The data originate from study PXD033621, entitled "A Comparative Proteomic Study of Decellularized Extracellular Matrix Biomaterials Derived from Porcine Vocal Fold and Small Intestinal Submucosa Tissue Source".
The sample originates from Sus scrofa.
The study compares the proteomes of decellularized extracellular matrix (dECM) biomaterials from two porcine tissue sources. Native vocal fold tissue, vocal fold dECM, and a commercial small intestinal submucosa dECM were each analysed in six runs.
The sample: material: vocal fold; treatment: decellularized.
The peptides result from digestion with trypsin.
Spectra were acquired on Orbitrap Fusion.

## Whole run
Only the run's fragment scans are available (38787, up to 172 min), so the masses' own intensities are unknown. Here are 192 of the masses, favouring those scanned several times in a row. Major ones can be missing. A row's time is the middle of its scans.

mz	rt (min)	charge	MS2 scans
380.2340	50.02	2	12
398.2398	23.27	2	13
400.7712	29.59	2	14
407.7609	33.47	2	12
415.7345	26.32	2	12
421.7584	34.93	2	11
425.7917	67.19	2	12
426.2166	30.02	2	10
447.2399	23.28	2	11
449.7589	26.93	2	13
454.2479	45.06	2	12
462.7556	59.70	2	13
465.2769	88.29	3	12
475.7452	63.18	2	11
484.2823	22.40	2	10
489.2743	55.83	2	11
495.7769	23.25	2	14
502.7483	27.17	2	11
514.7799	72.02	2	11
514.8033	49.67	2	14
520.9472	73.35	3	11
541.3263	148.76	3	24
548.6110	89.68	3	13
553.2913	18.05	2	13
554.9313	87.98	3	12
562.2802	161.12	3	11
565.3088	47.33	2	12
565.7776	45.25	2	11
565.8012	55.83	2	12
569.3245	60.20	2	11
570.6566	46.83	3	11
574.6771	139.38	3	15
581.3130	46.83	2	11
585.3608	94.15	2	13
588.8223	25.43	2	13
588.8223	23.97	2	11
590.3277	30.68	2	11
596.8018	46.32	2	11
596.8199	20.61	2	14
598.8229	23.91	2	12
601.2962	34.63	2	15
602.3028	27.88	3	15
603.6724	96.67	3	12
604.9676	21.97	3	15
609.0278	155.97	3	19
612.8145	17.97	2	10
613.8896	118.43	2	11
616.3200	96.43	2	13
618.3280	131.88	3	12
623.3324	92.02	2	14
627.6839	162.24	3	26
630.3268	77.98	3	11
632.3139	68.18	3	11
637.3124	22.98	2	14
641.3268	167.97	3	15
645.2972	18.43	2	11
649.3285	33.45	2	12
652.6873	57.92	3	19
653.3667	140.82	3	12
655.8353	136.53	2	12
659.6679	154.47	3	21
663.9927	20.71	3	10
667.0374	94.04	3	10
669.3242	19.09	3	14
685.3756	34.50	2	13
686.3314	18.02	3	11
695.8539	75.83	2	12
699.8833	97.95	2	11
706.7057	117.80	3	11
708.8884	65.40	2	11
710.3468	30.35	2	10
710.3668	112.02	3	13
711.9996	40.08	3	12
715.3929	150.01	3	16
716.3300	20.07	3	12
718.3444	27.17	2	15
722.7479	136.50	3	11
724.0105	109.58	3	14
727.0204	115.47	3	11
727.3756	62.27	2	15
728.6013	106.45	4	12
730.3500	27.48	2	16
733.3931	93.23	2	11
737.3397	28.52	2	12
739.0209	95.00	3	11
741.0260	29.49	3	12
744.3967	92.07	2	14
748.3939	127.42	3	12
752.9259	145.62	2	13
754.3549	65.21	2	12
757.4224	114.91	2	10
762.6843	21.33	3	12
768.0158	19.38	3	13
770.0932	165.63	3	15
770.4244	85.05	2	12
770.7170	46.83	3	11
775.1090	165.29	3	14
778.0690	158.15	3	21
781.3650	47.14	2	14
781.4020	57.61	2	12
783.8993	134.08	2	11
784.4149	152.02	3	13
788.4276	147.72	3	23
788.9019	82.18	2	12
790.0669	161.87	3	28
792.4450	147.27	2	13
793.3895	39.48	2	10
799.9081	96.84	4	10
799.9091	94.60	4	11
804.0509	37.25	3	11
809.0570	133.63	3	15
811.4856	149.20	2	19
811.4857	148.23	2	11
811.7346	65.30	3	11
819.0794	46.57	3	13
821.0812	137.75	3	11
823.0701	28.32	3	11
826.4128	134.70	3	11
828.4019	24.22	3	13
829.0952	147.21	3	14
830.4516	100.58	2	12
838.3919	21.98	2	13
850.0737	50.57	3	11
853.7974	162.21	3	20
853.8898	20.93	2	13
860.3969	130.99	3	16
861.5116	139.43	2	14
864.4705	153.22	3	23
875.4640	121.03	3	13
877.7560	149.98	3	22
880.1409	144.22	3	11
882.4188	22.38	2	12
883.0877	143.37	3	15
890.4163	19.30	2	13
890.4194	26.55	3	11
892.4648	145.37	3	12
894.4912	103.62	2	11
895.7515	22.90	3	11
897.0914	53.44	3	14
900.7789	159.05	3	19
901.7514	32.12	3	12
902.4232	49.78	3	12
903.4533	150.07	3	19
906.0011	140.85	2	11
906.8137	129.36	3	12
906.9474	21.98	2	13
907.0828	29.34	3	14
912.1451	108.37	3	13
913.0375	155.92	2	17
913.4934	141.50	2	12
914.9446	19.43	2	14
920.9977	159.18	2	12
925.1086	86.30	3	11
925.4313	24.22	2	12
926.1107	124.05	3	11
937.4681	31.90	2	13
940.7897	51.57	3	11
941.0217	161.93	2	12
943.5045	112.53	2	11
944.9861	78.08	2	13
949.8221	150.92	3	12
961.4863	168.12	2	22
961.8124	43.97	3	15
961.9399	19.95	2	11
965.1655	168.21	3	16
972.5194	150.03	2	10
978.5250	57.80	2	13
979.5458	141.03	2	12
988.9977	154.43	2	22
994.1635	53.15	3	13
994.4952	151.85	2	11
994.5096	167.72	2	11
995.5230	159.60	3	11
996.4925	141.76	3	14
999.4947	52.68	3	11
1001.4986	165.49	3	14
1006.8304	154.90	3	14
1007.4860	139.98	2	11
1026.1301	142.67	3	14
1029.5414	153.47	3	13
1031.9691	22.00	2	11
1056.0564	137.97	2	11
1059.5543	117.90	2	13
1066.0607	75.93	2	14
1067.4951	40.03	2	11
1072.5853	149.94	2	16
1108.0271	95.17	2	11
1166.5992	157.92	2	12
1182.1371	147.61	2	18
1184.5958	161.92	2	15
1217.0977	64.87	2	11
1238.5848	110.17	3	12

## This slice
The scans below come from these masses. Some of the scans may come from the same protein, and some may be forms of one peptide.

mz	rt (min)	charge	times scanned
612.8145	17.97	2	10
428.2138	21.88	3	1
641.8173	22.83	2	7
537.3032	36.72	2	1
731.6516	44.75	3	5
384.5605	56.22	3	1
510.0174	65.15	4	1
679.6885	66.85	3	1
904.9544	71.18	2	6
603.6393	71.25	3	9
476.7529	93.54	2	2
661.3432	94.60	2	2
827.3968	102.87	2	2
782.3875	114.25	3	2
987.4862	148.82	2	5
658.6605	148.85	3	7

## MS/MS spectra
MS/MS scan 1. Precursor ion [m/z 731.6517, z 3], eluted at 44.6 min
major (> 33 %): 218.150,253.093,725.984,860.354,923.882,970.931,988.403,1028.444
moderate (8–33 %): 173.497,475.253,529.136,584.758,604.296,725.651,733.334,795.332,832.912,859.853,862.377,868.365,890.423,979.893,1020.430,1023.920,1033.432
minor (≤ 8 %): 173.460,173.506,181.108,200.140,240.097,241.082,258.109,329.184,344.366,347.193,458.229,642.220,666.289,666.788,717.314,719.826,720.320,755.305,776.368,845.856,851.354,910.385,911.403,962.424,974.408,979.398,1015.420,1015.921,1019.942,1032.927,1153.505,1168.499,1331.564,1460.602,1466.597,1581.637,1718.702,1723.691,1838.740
What each peak is:
1028.444  y16 2+
970.931  y15 2+
253.093  b2
988.403  b15 2+
218.150  y2
860.354  b13 2+ M+1
725.984  prec-NH3 3+
923.882  b14 2+
859.853  b13 2+
795.332  b12 2+
832.912  y13 2+
725.651  prec-H2O 3+
529.136  b4
1023.920  b16 2+
979.893  b15-NH3 2+
890.423  y14 2+
733.334  y6
604.296  y5
862.377  y7
475.253  y4
584.758  b9 2+
347.193  y3
666.788  b10 2+ M+1
666.289  b10 2+
642.220  b5
776.368  y12 2+
962.424  y15-NH3 2+
329.184  y3-H2O
258.109  int EQ
200.140  y2-H2O
1019.942  y16-NH3 2+
755.305  b6
979.398  b15-H2O 2+
458.229  y4-NH3
911.403  b7
1168.499  b9
240.097  int EQ-H2O
1153.505  y9
719.826  y11 2+
1718.702  b13
1460.602  b11
1331.564  b10
Interpretation: HDC[Carboxymethyl]DLLREQYEEEQEAK
How sure: 99%
From: Myosin-1 (MYH1, Q9TV61) (or a close relative)

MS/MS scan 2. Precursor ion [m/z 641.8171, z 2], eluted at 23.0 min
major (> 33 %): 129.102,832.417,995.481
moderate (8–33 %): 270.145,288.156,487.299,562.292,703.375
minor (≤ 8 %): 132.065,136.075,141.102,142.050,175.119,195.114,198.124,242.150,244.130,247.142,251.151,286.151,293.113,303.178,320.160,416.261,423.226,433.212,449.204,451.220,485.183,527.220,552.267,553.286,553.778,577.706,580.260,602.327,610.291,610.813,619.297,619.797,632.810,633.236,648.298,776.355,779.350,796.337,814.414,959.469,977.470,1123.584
What each peak is: none
Interpretation: unassigned

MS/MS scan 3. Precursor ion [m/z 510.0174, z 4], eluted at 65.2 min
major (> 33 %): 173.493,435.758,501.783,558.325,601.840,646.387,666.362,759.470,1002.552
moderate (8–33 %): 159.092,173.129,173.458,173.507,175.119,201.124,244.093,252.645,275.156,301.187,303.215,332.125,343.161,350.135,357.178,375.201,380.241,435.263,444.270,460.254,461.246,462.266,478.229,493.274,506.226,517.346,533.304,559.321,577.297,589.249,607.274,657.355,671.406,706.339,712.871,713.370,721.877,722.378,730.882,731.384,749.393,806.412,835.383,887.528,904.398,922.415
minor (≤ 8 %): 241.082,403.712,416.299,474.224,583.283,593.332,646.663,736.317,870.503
What each peak is:
501.783  y8 2+
601.840  y10 2+
558.325  y9 2+
646.387  y5
759.470  y6
435.758  y7-NH3 2+
666.362  y11 2+
1002.552  y8
517.346  y4
657.355  y11-H2O 2+
173.129  int SL-CO
444.270  y7 2+
706.339  b6
175.119  y1
577.297  b5
887.528  y7
244.093  int DQ
904.398  b8-H2O
722.378  y12-NH3 2+
731.384  y12 2+ M+1
721.877  y12-H2O 2+
435.263  y7-H2O 2+
493.274  y8-NH3 2+
730.882  y12 2+
922.415  b8
835.383  b7
380.241  y6 2+
478.229  int KN[Deamidated]AY
303.215  y2
350.135  int N[Deamidated]AY
201.124  int SL
357.178  int LDQ
416.299  y3
870.503  y7-NH3
593.332  y10-NH3 2+
646.663  y16 3+
Interpretation: VKN[Deamidated]AYEESLDQLETLKR
How sure: 95%
From: Myosin-1 (MYH1, Q9TV61) (or a close relative)

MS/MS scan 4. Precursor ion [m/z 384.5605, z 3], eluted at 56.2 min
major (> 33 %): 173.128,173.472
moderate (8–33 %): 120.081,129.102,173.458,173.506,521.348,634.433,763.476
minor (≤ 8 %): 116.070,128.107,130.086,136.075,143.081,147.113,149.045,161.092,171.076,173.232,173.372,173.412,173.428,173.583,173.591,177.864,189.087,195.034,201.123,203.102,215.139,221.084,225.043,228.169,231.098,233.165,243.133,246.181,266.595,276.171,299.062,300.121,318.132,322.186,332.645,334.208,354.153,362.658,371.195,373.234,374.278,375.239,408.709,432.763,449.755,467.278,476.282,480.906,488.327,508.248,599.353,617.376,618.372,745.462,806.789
What each peak is:
173.128  a2
763.476  y6
521.348  y4
634.433  y5
129.102  y1-H2O
120.081  imm(F)
300.121  int STE-H2O
246.181  y2
147.113  y1
201.123  b2
488.327  int LFKV
374.278  y3
130.086  y1-NH3
432.763  y7 2+
476.282  y8 2+
373.234  y6-H2O 2+
467.278  y8-H2O 2+
745.462  y6-H2O
318.132  int STE
375.239  int FKV
371.195  b4-H2O
Interpretation: SLSTELFKVK
How sure: 99%
From: Myosin-1 (MYH1, Q9TV61) (or a close relative)

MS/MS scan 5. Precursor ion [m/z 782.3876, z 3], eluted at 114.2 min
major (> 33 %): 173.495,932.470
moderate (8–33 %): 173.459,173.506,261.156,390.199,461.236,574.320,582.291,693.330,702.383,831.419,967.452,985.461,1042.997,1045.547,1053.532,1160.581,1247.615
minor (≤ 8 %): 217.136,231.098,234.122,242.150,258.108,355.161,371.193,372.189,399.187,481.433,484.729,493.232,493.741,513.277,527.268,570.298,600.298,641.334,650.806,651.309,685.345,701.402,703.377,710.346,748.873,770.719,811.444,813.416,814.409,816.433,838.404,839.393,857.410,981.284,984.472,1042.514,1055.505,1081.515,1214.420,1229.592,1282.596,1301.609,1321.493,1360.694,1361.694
What each peak is:
932.470  y9
1247.615  y12
831.419  y8
702.383  y7
461.236  y5
985.461  b8
261.156  y3
574.320  y6
1045.547  y10
390.199  y4
967.452  b8-H2O
1160.581  y11
1042.997  b18 2+
582.291  b5-H2O
258.108  int QE
493.232  b8 2+
651.309  b11 2+ M+1
710.346  b6-H2O
838.404  b7-H2O
650.806  b11 2+
1229.592  y12-H2O
839.393  b7-NH3
355.161  b3-H2O
1282.596  b11-H2O
600.298  b5
371.193  int QEI
231.098  int TE
685.345  y7-NH3
748.873  b13-H2O 2+
813.416  y8-H2O
1081.515  b9-NH3
372.189  y4-H2O
242.150  int LQ
1361.694  y13 M+1
1360.694  y13
Interpretation: EN[Deamidated]KNLQQEISDLTEQIAEGGK
How sure: 85%
Alternatives: ENKN[Deamidated]LQQEISDLTEQIAEGGK - 10%
Same sequence; the site is what is uncertain.
From: Myosin-1 (MYH1, Q9TV61) (or a close relative)

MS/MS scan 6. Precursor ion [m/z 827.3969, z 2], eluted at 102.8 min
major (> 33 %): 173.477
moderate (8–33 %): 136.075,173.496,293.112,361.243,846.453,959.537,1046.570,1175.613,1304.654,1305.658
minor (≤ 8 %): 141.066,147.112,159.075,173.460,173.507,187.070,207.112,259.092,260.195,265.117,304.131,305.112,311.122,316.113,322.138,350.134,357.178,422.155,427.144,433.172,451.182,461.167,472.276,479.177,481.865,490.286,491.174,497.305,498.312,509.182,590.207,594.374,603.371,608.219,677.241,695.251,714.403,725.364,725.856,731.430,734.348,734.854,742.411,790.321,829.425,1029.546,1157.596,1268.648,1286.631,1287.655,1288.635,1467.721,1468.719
What each peak is:
136.075  imm(Y)
1046.570  y9
1175.613  y10
846.453  y7
1305.658  y11 M+1
1304.654  y11
293.112  int YE
959.537  y8
361.243  y3
350.134  b3
490.286  y4
422.155  int YEE
731.430  y6
603.371  y5
265.117  int YE-CO
479.177  b4
1157.596  y10-H2O
159.075  a2
147.112  y1
451.182  a4
260.195  y2
677.241  b6-H2O
187.070  b2
714.403  y6-NH3
790.321  b7-H2O
322.138  a3
1029.546  y9-NH3
695.251  b6
608.219  b5
259.092  int EE
461.167  b4-H2O
725.856  y12-NH3 2+
829.425  y7-NH3
1467.721  y12
725.364  y12-H2O 2+
357.178  int LDQ
472.276  y4-H2O
590.207  b5-H2O
Interpretation: N[Deamidated]AYEESLDQLETLK
How sure: 99%
From: Myosin-1 (MYH1, Q9TV61) (or a close relative)

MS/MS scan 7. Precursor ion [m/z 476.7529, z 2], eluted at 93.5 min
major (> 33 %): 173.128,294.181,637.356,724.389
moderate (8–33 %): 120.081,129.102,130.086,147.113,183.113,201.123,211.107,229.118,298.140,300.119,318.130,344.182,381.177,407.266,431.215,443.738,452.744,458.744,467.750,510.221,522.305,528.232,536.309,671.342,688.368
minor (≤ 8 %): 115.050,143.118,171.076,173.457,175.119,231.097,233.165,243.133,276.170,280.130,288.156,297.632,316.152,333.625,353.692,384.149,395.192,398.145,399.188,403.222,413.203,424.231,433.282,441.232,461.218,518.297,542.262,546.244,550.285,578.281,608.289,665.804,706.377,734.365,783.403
What each peak is:
724.389  y6
637.356  y5
294.181  y2
201.123  a2
147.113  y1
407.266  y3
536.309  y4
229.118  b2
211.107  b2-H2O
528.232  b5-H2O
318.130  int STE
130.086  y1-NH3
129.102  y1-H2O
431.215  int LSTE
344.182  int TEL
298.140  b3-H2O
467.750  prec-H2O 2+
300.119  int STE-H2O
120.081  imm(F)
399.188  b4-H2O
231.097  int TE
706.377  y6-H2O
518.297  y4-H2O
316.152  b3
276.170  y2-H2O
353.692  y6-H2O 2+
243.133  int EL
546.244  b5
288.156  a3
Interpretation: [Formyl]-SLSTELFK
How sure: 45%
Alternatives: [Formyl]-SLSTEIFK - 45%
These differ only by I and L, which have the same mass.
From: Myosin-1 (MYH1, Q9TV61) (or a close relative)

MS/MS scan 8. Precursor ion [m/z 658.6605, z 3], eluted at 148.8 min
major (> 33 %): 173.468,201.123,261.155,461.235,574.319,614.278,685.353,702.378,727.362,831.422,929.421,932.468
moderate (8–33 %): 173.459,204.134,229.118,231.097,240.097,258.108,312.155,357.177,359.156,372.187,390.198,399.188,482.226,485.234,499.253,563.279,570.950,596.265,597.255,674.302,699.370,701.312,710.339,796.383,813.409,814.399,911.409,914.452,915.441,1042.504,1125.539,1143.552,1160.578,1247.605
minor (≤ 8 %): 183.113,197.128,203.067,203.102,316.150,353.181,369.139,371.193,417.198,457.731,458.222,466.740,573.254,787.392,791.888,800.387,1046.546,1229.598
Relative to scan 5, this peptide measures about 371.18 Da lighter. Recurring here: that scan's y4, y5, y6, y7, y8, y9, y11 and y12. Shifted by that mass: scan 5's b5 to 229.118 (b2 here), b8 to 614.278 (b5 here).
What each peak is:
932.468  y9
461.235  y5
831.422  y8
702.378  y7
574.319  y6
929.421  b8
727.362  b6
614.278  b5
261.155  y3
201.123  a2
685.353  y7-NH3
390.198  y4
240.097  int QE-H2O
357.177  b3
1042.504  b9
814.399  b7
911.409  b8-H2O
485.234  b4
1247.605  y12
597.255  b5-NH3
204.134  y2
813.409  y8-H2O
1125.539  b10-H2O
229.118  b2
796.383  b7-H2O
231.097  int TE
258.108  int QE
1143.552  b10
372.187  y4-H2O
915.441  y9-NH3
359.156  int TEQ
1160.578  y11
596.265  b5-H2O
710.339  b6-NH3
499.253  int LQQE
914.452  y9-H2O
699.370  a6
1229.598  y12-H2O
417.198  int SDLT
353.181  int QEI-H2O
203.102  int TE-CO
458.222  y9-NH3 2+
466.740  y9 2+
316.150  int ISD
203.067  int SD
371.193  int QEI
457.731  y9-H2O 2+
Interpretation: N[Deamidated]LQQEISDLTEQIAEGGK
How sure: 99%
From: Myosin-1 (MYH1, Q9TV61) (or a close relative)

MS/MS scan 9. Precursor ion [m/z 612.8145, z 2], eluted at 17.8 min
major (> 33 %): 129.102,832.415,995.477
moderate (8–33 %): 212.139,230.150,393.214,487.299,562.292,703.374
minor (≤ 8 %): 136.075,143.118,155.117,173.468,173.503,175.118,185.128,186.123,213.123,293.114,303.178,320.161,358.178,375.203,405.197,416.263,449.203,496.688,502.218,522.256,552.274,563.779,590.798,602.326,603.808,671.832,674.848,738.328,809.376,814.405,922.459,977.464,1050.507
What each peak is:
995.477  y8
832.415  y7
230.150  b2
703.374  y6
562.292  y9 2+
487.299  y4
393.214  b3
212.139  b2-H2O
603.808  prec-H2O 2+
602.326  y5
175.118  y1
809.376  b7
375.203  b3-H2O
522.256  b4
303.178  y2
185.128  int AI
814.405  y7-H2O
738.328  b6
977.464  y8-H2O
293.114  int YE
416.263  y3
136.075  imm(Y)
213.123  b2-NH3
1050.507  b9
922.459  b8
Interpretation: TKYETDAIQR
How sure: 99%
From: Myosin-1 (MYH1, Q9TV61) (or a close relative)

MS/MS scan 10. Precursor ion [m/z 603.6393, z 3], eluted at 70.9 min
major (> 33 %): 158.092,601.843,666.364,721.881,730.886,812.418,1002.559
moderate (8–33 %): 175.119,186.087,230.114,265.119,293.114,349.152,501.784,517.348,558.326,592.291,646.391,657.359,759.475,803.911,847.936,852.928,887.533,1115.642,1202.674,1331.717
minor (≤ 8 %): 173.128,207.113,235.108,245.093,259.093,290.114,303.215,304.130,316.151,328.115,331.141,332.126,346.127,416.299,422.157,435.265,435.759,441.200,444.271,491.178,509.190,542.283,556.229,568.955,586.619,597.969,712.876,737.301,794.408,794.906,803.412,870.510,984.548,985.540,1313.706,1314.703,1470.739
Compared with scan 3, the neutral mass is about 228.14 Da lighter. Shared peaks include scan 3's y7, y7 2+, y8, y8 2+, y9 2+, y10 2+, y11 2+ and y12 2+. Moved by the same mass: that scan's b5 to 349.152 (b3 here).
What each peak is:
812.418  y13 2+
730.886  y12 2+
158.092  a2
666.364  y11 2+
1002.559  y8
601.843  y10 2+
721.881  y12-H2O 2+
646.391  y5
887.533  y7
759.475  y6
186.087  b2
349.152  b3
293.114  int YE
657.359  y11-H2O 2+
517.348  y4
1202.674  y10
265.119  int YE-CO
1115.642  y9
175.119  y1
501.784  y8 2+
1331.717  y11
558.326  y9 2+
847.936  y14 2+
803.911  y13-NH3 2+
422.157  int YEE
207.113  int AY-CO
303.215  y2
435.759  y7-NH3 2+
803.412  y13-H2O 2+
870.510  y7-NH3
444.271  y7 2+
416.299  y3
332.126  b3-NH3
985.540  y8-NH3
597.969  prec-NH3 3+
259.093  int EE
328.115  int EES-H2O
509.190  int YEES
235.108  int AY
346.127  int EES
331.141  b3-H2O
984.548  y8-H2O
1314.703  y11-NH3
1313.706  y11-H2O
435.265  y7-H2O 2+
316.151  int SLD
Interpretation: NAYEESLDQLETLKR
How sure: 99%
From: Myosin-1 (MYH1, Q9TV61) (or a close relative)

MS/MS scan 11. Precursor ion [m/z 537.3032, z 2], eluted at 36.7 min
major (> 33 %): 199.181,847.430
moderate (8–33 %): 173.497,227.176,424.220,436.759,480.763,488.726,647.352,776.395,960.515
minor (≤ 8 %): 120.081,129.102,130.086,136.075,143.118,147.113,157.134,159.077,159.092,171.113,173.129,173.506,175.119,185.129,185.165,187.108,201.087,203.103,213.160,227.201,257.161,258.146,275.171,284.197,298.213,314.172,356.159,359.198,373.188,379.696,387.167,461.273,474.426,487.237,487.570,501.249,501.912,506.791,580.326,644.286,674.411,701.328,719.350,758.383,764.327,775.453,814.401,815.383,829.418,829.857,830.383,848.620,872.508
What each peak is:
847.430  y6
199.181  a2
227.176  b2
647.352  y4
960.515  y7
480.763  y7 2+
776.395  y5
424.220  y6 2+
461.273  y3
298.213  b3
373.188  int WK[Carboxymethyl]
147.113  y1
129.102  y1-H2O
275.171  y2
130.086  y1-NH3
185.129  int LA
387.167  int AEW
201.087  int AE
758.383  y5-H2O
829.418  y6-H2O
258.146  y2-NH3
157.134  int LA-CO
501.249  int WK[Carboxymethyl]Q
159.092  imm(W)
257.161  y2-H2O
379.696  y5-H2O 2+
314.172  int LAE
Interpretation: ILAEWK[Carboxymethyl]QK
How sure: 75%
From: Myosin-1 (MYH1, Q9TV61) (or a close relative), if the peptide is right

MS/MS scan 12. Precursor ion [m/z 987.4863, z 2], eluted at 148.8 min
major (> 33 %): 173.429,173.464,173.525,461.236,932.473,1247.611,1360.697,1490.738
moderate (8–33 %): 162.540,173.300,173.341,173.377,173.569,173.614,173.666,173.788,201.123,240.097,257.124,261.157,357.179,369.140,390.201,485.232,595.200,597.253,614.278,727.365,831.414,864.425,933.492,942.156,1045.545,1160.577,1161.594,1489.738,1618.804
Same neutral mass as scan 8, in a different charge state and at about the same time. The peaks in common include scan 8's b6, y3, y4, y5, y8, y9, y11 and y12.
What each peak is:
1247.611  y12
1360.697  y13
461.236  y5
1490.738  y14 M+1
932.473  y9
1160.577  y11
614.278  b5
357.179  b3
390.201  y4
1489.738  y14
864.425  y16-H2O 2+
261.157  y3
1045.545  y10
727.365  b6
831.414  y8
201.123  a2
597.253  b5-NH3
257.124  int QQ
485.232  b4
Interpretation: N[Deamidated]LQQEISDLTEQIAEGGK
How sure: 90%
Alternatives: NLQ[Deamidated]QEISDLTEQIAEGGK - 5%
Same sequence; the site is what is uncertain.
From: Myosin-1 (MYH1, Q9TV61) (or a close relative)

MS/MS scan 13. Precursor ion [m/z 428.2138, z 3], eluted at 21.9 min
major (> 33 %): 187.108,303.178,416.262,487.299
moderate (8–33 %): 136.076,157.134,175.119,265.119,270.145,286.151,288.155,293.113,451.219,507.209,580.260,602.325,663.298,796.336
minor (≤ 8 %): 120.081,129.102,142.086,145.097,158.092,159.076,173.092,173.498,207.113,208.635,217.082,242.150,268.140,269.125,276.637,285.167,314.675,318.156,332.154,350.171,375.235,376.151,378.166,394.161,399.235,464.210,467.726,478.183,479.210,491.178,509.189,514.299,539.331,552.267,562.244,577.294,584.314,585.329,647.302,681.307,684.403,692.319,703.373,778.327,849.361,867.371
Relative to scan 9, this peptide measures about 58.01 Da heavier. The peaks in common include that scan's y1, y2, y3, y4, y5 and y6. Shifted by that mass: scan 9's b2 to 288.155, b3 to 451.219, b4 to 580.260, b6 to 796.336, b7 to 867.371.
What each peak is:
303.178  y2
416.262  y3
487.299  y4
602.325  y5
175.119  y1
288.155  b2
286.151  y2-NH3
451.219  b3
136.076  imm(Y)
580.260  b4
796.336  b6
293.113  int YE
663.298  b5-H2O
270.145  b2-H2O
265.119  int YE-CO
703.373  y6
208.635  y3 2+
285.167  y2-H2O
217.082  int TD
778.327  b6-H2O
849.361  b7-H2O
867.371  b7
509.189  int YETD
376.151  int YET-H2O
552.267  a4
394.161  int YET
332.154  b5-H2O 2+
242.150  int IQ
399.235  y3-NH3
681.307  b5
479.210  int K[Carboxymethyl]YE
158.092  y1-NH3
584.314  y5-H2O
350.171  int K[Carboxymethyl]Y
Interpretation: TK[Carboxymethyl]YETDAIQR
How sure: 70%
From: Myosin-1 (MYH1, Q9TV61) (or a close relative), if the peptide is right

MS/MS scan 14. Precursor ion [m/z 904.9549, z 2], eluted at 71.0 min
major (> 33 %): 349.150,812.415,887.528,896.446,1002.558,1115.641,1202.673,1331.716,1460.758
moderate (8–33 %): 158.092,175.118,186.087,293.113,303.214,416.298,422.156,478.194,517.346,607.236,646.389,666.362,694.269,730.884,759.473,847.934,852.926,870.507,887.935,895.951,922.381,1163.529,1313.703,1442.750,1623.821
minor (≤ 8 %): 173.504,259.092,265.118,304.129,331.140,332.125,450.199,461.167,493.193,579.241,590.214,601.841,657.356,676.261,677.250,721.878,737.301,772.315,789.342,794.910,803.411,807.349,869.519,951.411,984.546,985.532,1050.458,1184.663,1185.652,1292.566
Same neutral mass as scan 10, at another charge and at about the same time. Shared peaks include scan 10's y9, y10, y10 2+, y11, y11 2+, y12 2+, y13 2+ and y14 2+.
What each peak is:
1202.673  y10
1002.558  y8
1460.758  y12
812.415  y13 2+
1331.716  y11
896.446  prec-NH3 2+
887.528  y7
349.150  b3
1115.641  y9
517.346  y4
646.389  y5
895.951  prec-H2O 2+
759.473  y6
158.092  a2
478.194  b4
175.118  y1
1623.821  y13
186.087  b2
730.884  y12 2+
293.113  int YE
847.934  y14 2+
422.156  int YEE
607.236  b5
303.214  y2
1442.750  y12-H2O
416.298  y3
666.362  y11 2+
1313.703  y11-H2O
922.381  b8
870.507  y7-NH3
694.269  b6
1163.529  b10
676.261  b6-H2O
803.411  y13-H2O 2+
789.342  b7-H2O
721.878  y12-H2O 2+
332.125  b3-NH3
601.841  y10 2+
985.532  y8-NH3
807.349  b7
1185.652  y10-NH3
461.167  b4-NH3
590.214  b5-NH3
259.092  int EE
265.118  int YE-CO
331.140  b3-H2O
1184.663  y10-H2O
1292.566  b11
657.356  y11-H2O 2+
450.199  a4
984.546  y8-H2O
579.241  a5
493.193  int AYEE
869.519  y7-H2O
Interpretation: NAYEESLDQLETLKR
How sure: 99%
From: Myosin-1 (MYH1, Q9TV61) (or a close relative)

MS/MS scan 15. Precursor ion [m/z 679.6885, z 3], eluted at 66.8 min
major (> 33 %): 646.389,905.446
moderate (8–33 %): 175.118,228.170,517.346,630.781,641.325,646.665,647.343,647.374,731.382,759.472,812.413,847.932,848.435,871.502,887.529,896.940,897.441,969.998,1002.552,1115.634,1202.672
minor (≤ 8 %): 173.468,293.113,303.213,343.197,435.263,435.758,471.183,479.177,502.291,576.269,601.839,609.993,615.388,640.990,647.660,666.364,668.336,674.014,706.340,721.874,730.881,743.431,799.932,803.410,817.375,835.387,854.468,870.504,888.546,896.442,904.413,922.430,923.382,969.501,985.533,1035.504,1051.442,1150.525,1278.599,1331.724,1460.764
Same neutral mass as scan 3, in a different charge state, but 2 min later. Shared peaks include that scan's y5, y6, y7, y8, y10 2+, y11 2+, y12 2+ and y16 3+.
What each peak is:
905.446  y15 2+
646.389  y5
1002.552  y8
646.665  y16 3+
759.472  y6
848.435  y14 2+ M+1
812.413  y13 2+
847.932  y14 2+
228.170  b2
517.346  y4
1202.672  y10
887.529  y7
897.441  y15-NH3 2+ M+1
175.118  y1
630.781  b11-H2O 2+
896.940  y15-NH3 2+
731.382  y12 2+ M+1
969.998  y16 2+ M+1
1115.634  y9
343.197  b3
730.881  y12 2+
666.364  y11 2+
896.442  y15-H2O 2+
1460.764  y12
1331.724  y11
674.014  prec-NH3 3+
706.340  b6
435.758  y7-NH3 2+
303.213  y2
1150.525  b10
1278.599  b11
721.874  y12-H2O 2+
969.501  y16 2+
435.263  y7-H2O 2+
835.387  b7
870.504  y7-NH3
601.839  y10 2+
985.533  y8-NH3
817.375  b7-H2O
479.177  int N[Deamidated]AYE
803.410  y13-H2O 2+
293.113  int YE
1035.504  b9
904.413  b8-H2O
Interpretation: VKN[Deamidated]AYEESLDQLETLKR
How sure: 99%
From: Myosin-1 (MYH1, Q9TV61) (or a close relative)

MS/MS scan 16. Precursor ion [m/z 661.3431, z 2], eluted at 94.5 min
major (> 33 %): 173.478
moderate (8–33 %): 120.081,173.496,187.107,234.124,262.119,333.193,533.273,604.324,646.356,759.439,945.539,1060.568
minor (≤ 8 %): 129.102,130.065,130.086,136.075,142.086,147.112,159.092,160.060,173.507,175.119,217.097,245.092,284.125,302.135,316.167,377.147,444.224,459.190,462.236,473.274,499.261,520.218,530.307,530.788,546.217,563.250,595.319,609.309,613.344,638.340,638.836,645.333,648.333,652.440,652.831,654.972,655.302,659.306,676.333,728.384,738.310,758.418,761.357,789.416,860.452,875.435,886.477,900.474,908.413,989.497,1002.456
What each peak is:
234.124  a2
1060.568  y8
759.439  y6
646.356  y5
333.193  y2
533.273  y4
262.119  b2
604.324  y9 2+
945.539  y7
120.081  imm(F)
676.333  b5
129.102  y1-H2O
147.112  y1
652.831  prec-NH3 2+
302.135  int DK[Carboxymethyl]
159.092  imm(W)
989.497  b8
462.236  y3
377.147  b3
789.416  b6
860.452  b7
444.224  y3-H2O
530.788  y8 2+
595.319  y9-H2O 2+
563.250  b4
130.086  y1-NH3
659.306  b5-NH3
473.274  y7 2+
546.217  b4-NH3
648.333  a5
245.092  b2-NH3
316.167  y2-NH3
Interpretation: NFDK[Carboxymethyl]ILAEWK
How sure: 75%
From: Myosin-1 (MYH1, Q9TV61) (or a close relative), if the peptide is right

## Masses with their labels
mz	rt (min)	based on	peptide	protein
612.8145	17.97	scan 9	TKYETDAIQR	MYH1 (or a close relative)
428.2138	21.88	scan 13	TK[Carboxymethyl]YETDAIQR (uncertain)	MYH1 (or a close relative), if the peptide is right
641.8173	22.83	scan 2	unknown	-
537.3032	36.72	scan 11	ILAEWK[Carboxymethyl]QK (uncertain)	MYH1 (or a close relative), if the peptide is right
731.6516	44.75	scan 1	HDC[Carboxymethyl]DLLREQYEEEQEAK	MYH1 (or a close relative)
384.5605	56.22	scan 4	SLSTELFKVK	MYH1 (or a close relative)
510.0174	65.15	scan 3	VKN[Deamidated]AYEESLDQLETLKR	MYH1 (or a close relative)
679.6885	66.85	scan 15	VKN[Deamidated]AYEESLDQLETLKR	MYH1 (or a close relative)
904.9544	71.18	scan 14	NAYEESLDQLETLKR	MYH1 (or a close relative)
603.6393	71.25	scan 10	NAYEESLDQLETLKR	MYH1 (or a close relative)
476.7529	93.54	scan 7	[Formyl]-SLSTELFK (I or L uncertain)	MYH1 (or a close relative)
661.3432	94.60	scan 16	NFDK[Carboxymethyl]ILAEWK (uncertain)	MYH1 (or a close relative), if the peptide is right
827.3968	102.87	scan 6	N[Deamidated]AYEESLDQLETLK	MYH1 (or a close relative)
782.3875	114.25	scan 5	EN[Deamidated]KNLQQEISDLTEQIAEGGK (site uncertain)	MYH1 (or a close relative)
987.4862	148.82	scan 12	N[Deamidated]LQQEISDLTEQIAEGGK (site uncertain)	MYH1 (or a close relative)
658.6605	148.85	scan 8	N[Deamidated]LQQEISDLTEQIAEGGK	MYH1 (or a close relative)

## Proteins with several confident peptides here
- Scans 1, 3, 4, 5, 6, 7, 8, 9, 10, 12, 14 and 15: 9 peptides of Myosin-1 (MYH1, Q9TV61). These scans cover residues 1342-1358, 1377-1386 and 1480-1525 of its 1939 residues. Each could also come from a close relative. Scans 11, 13 and 16 may belong here too.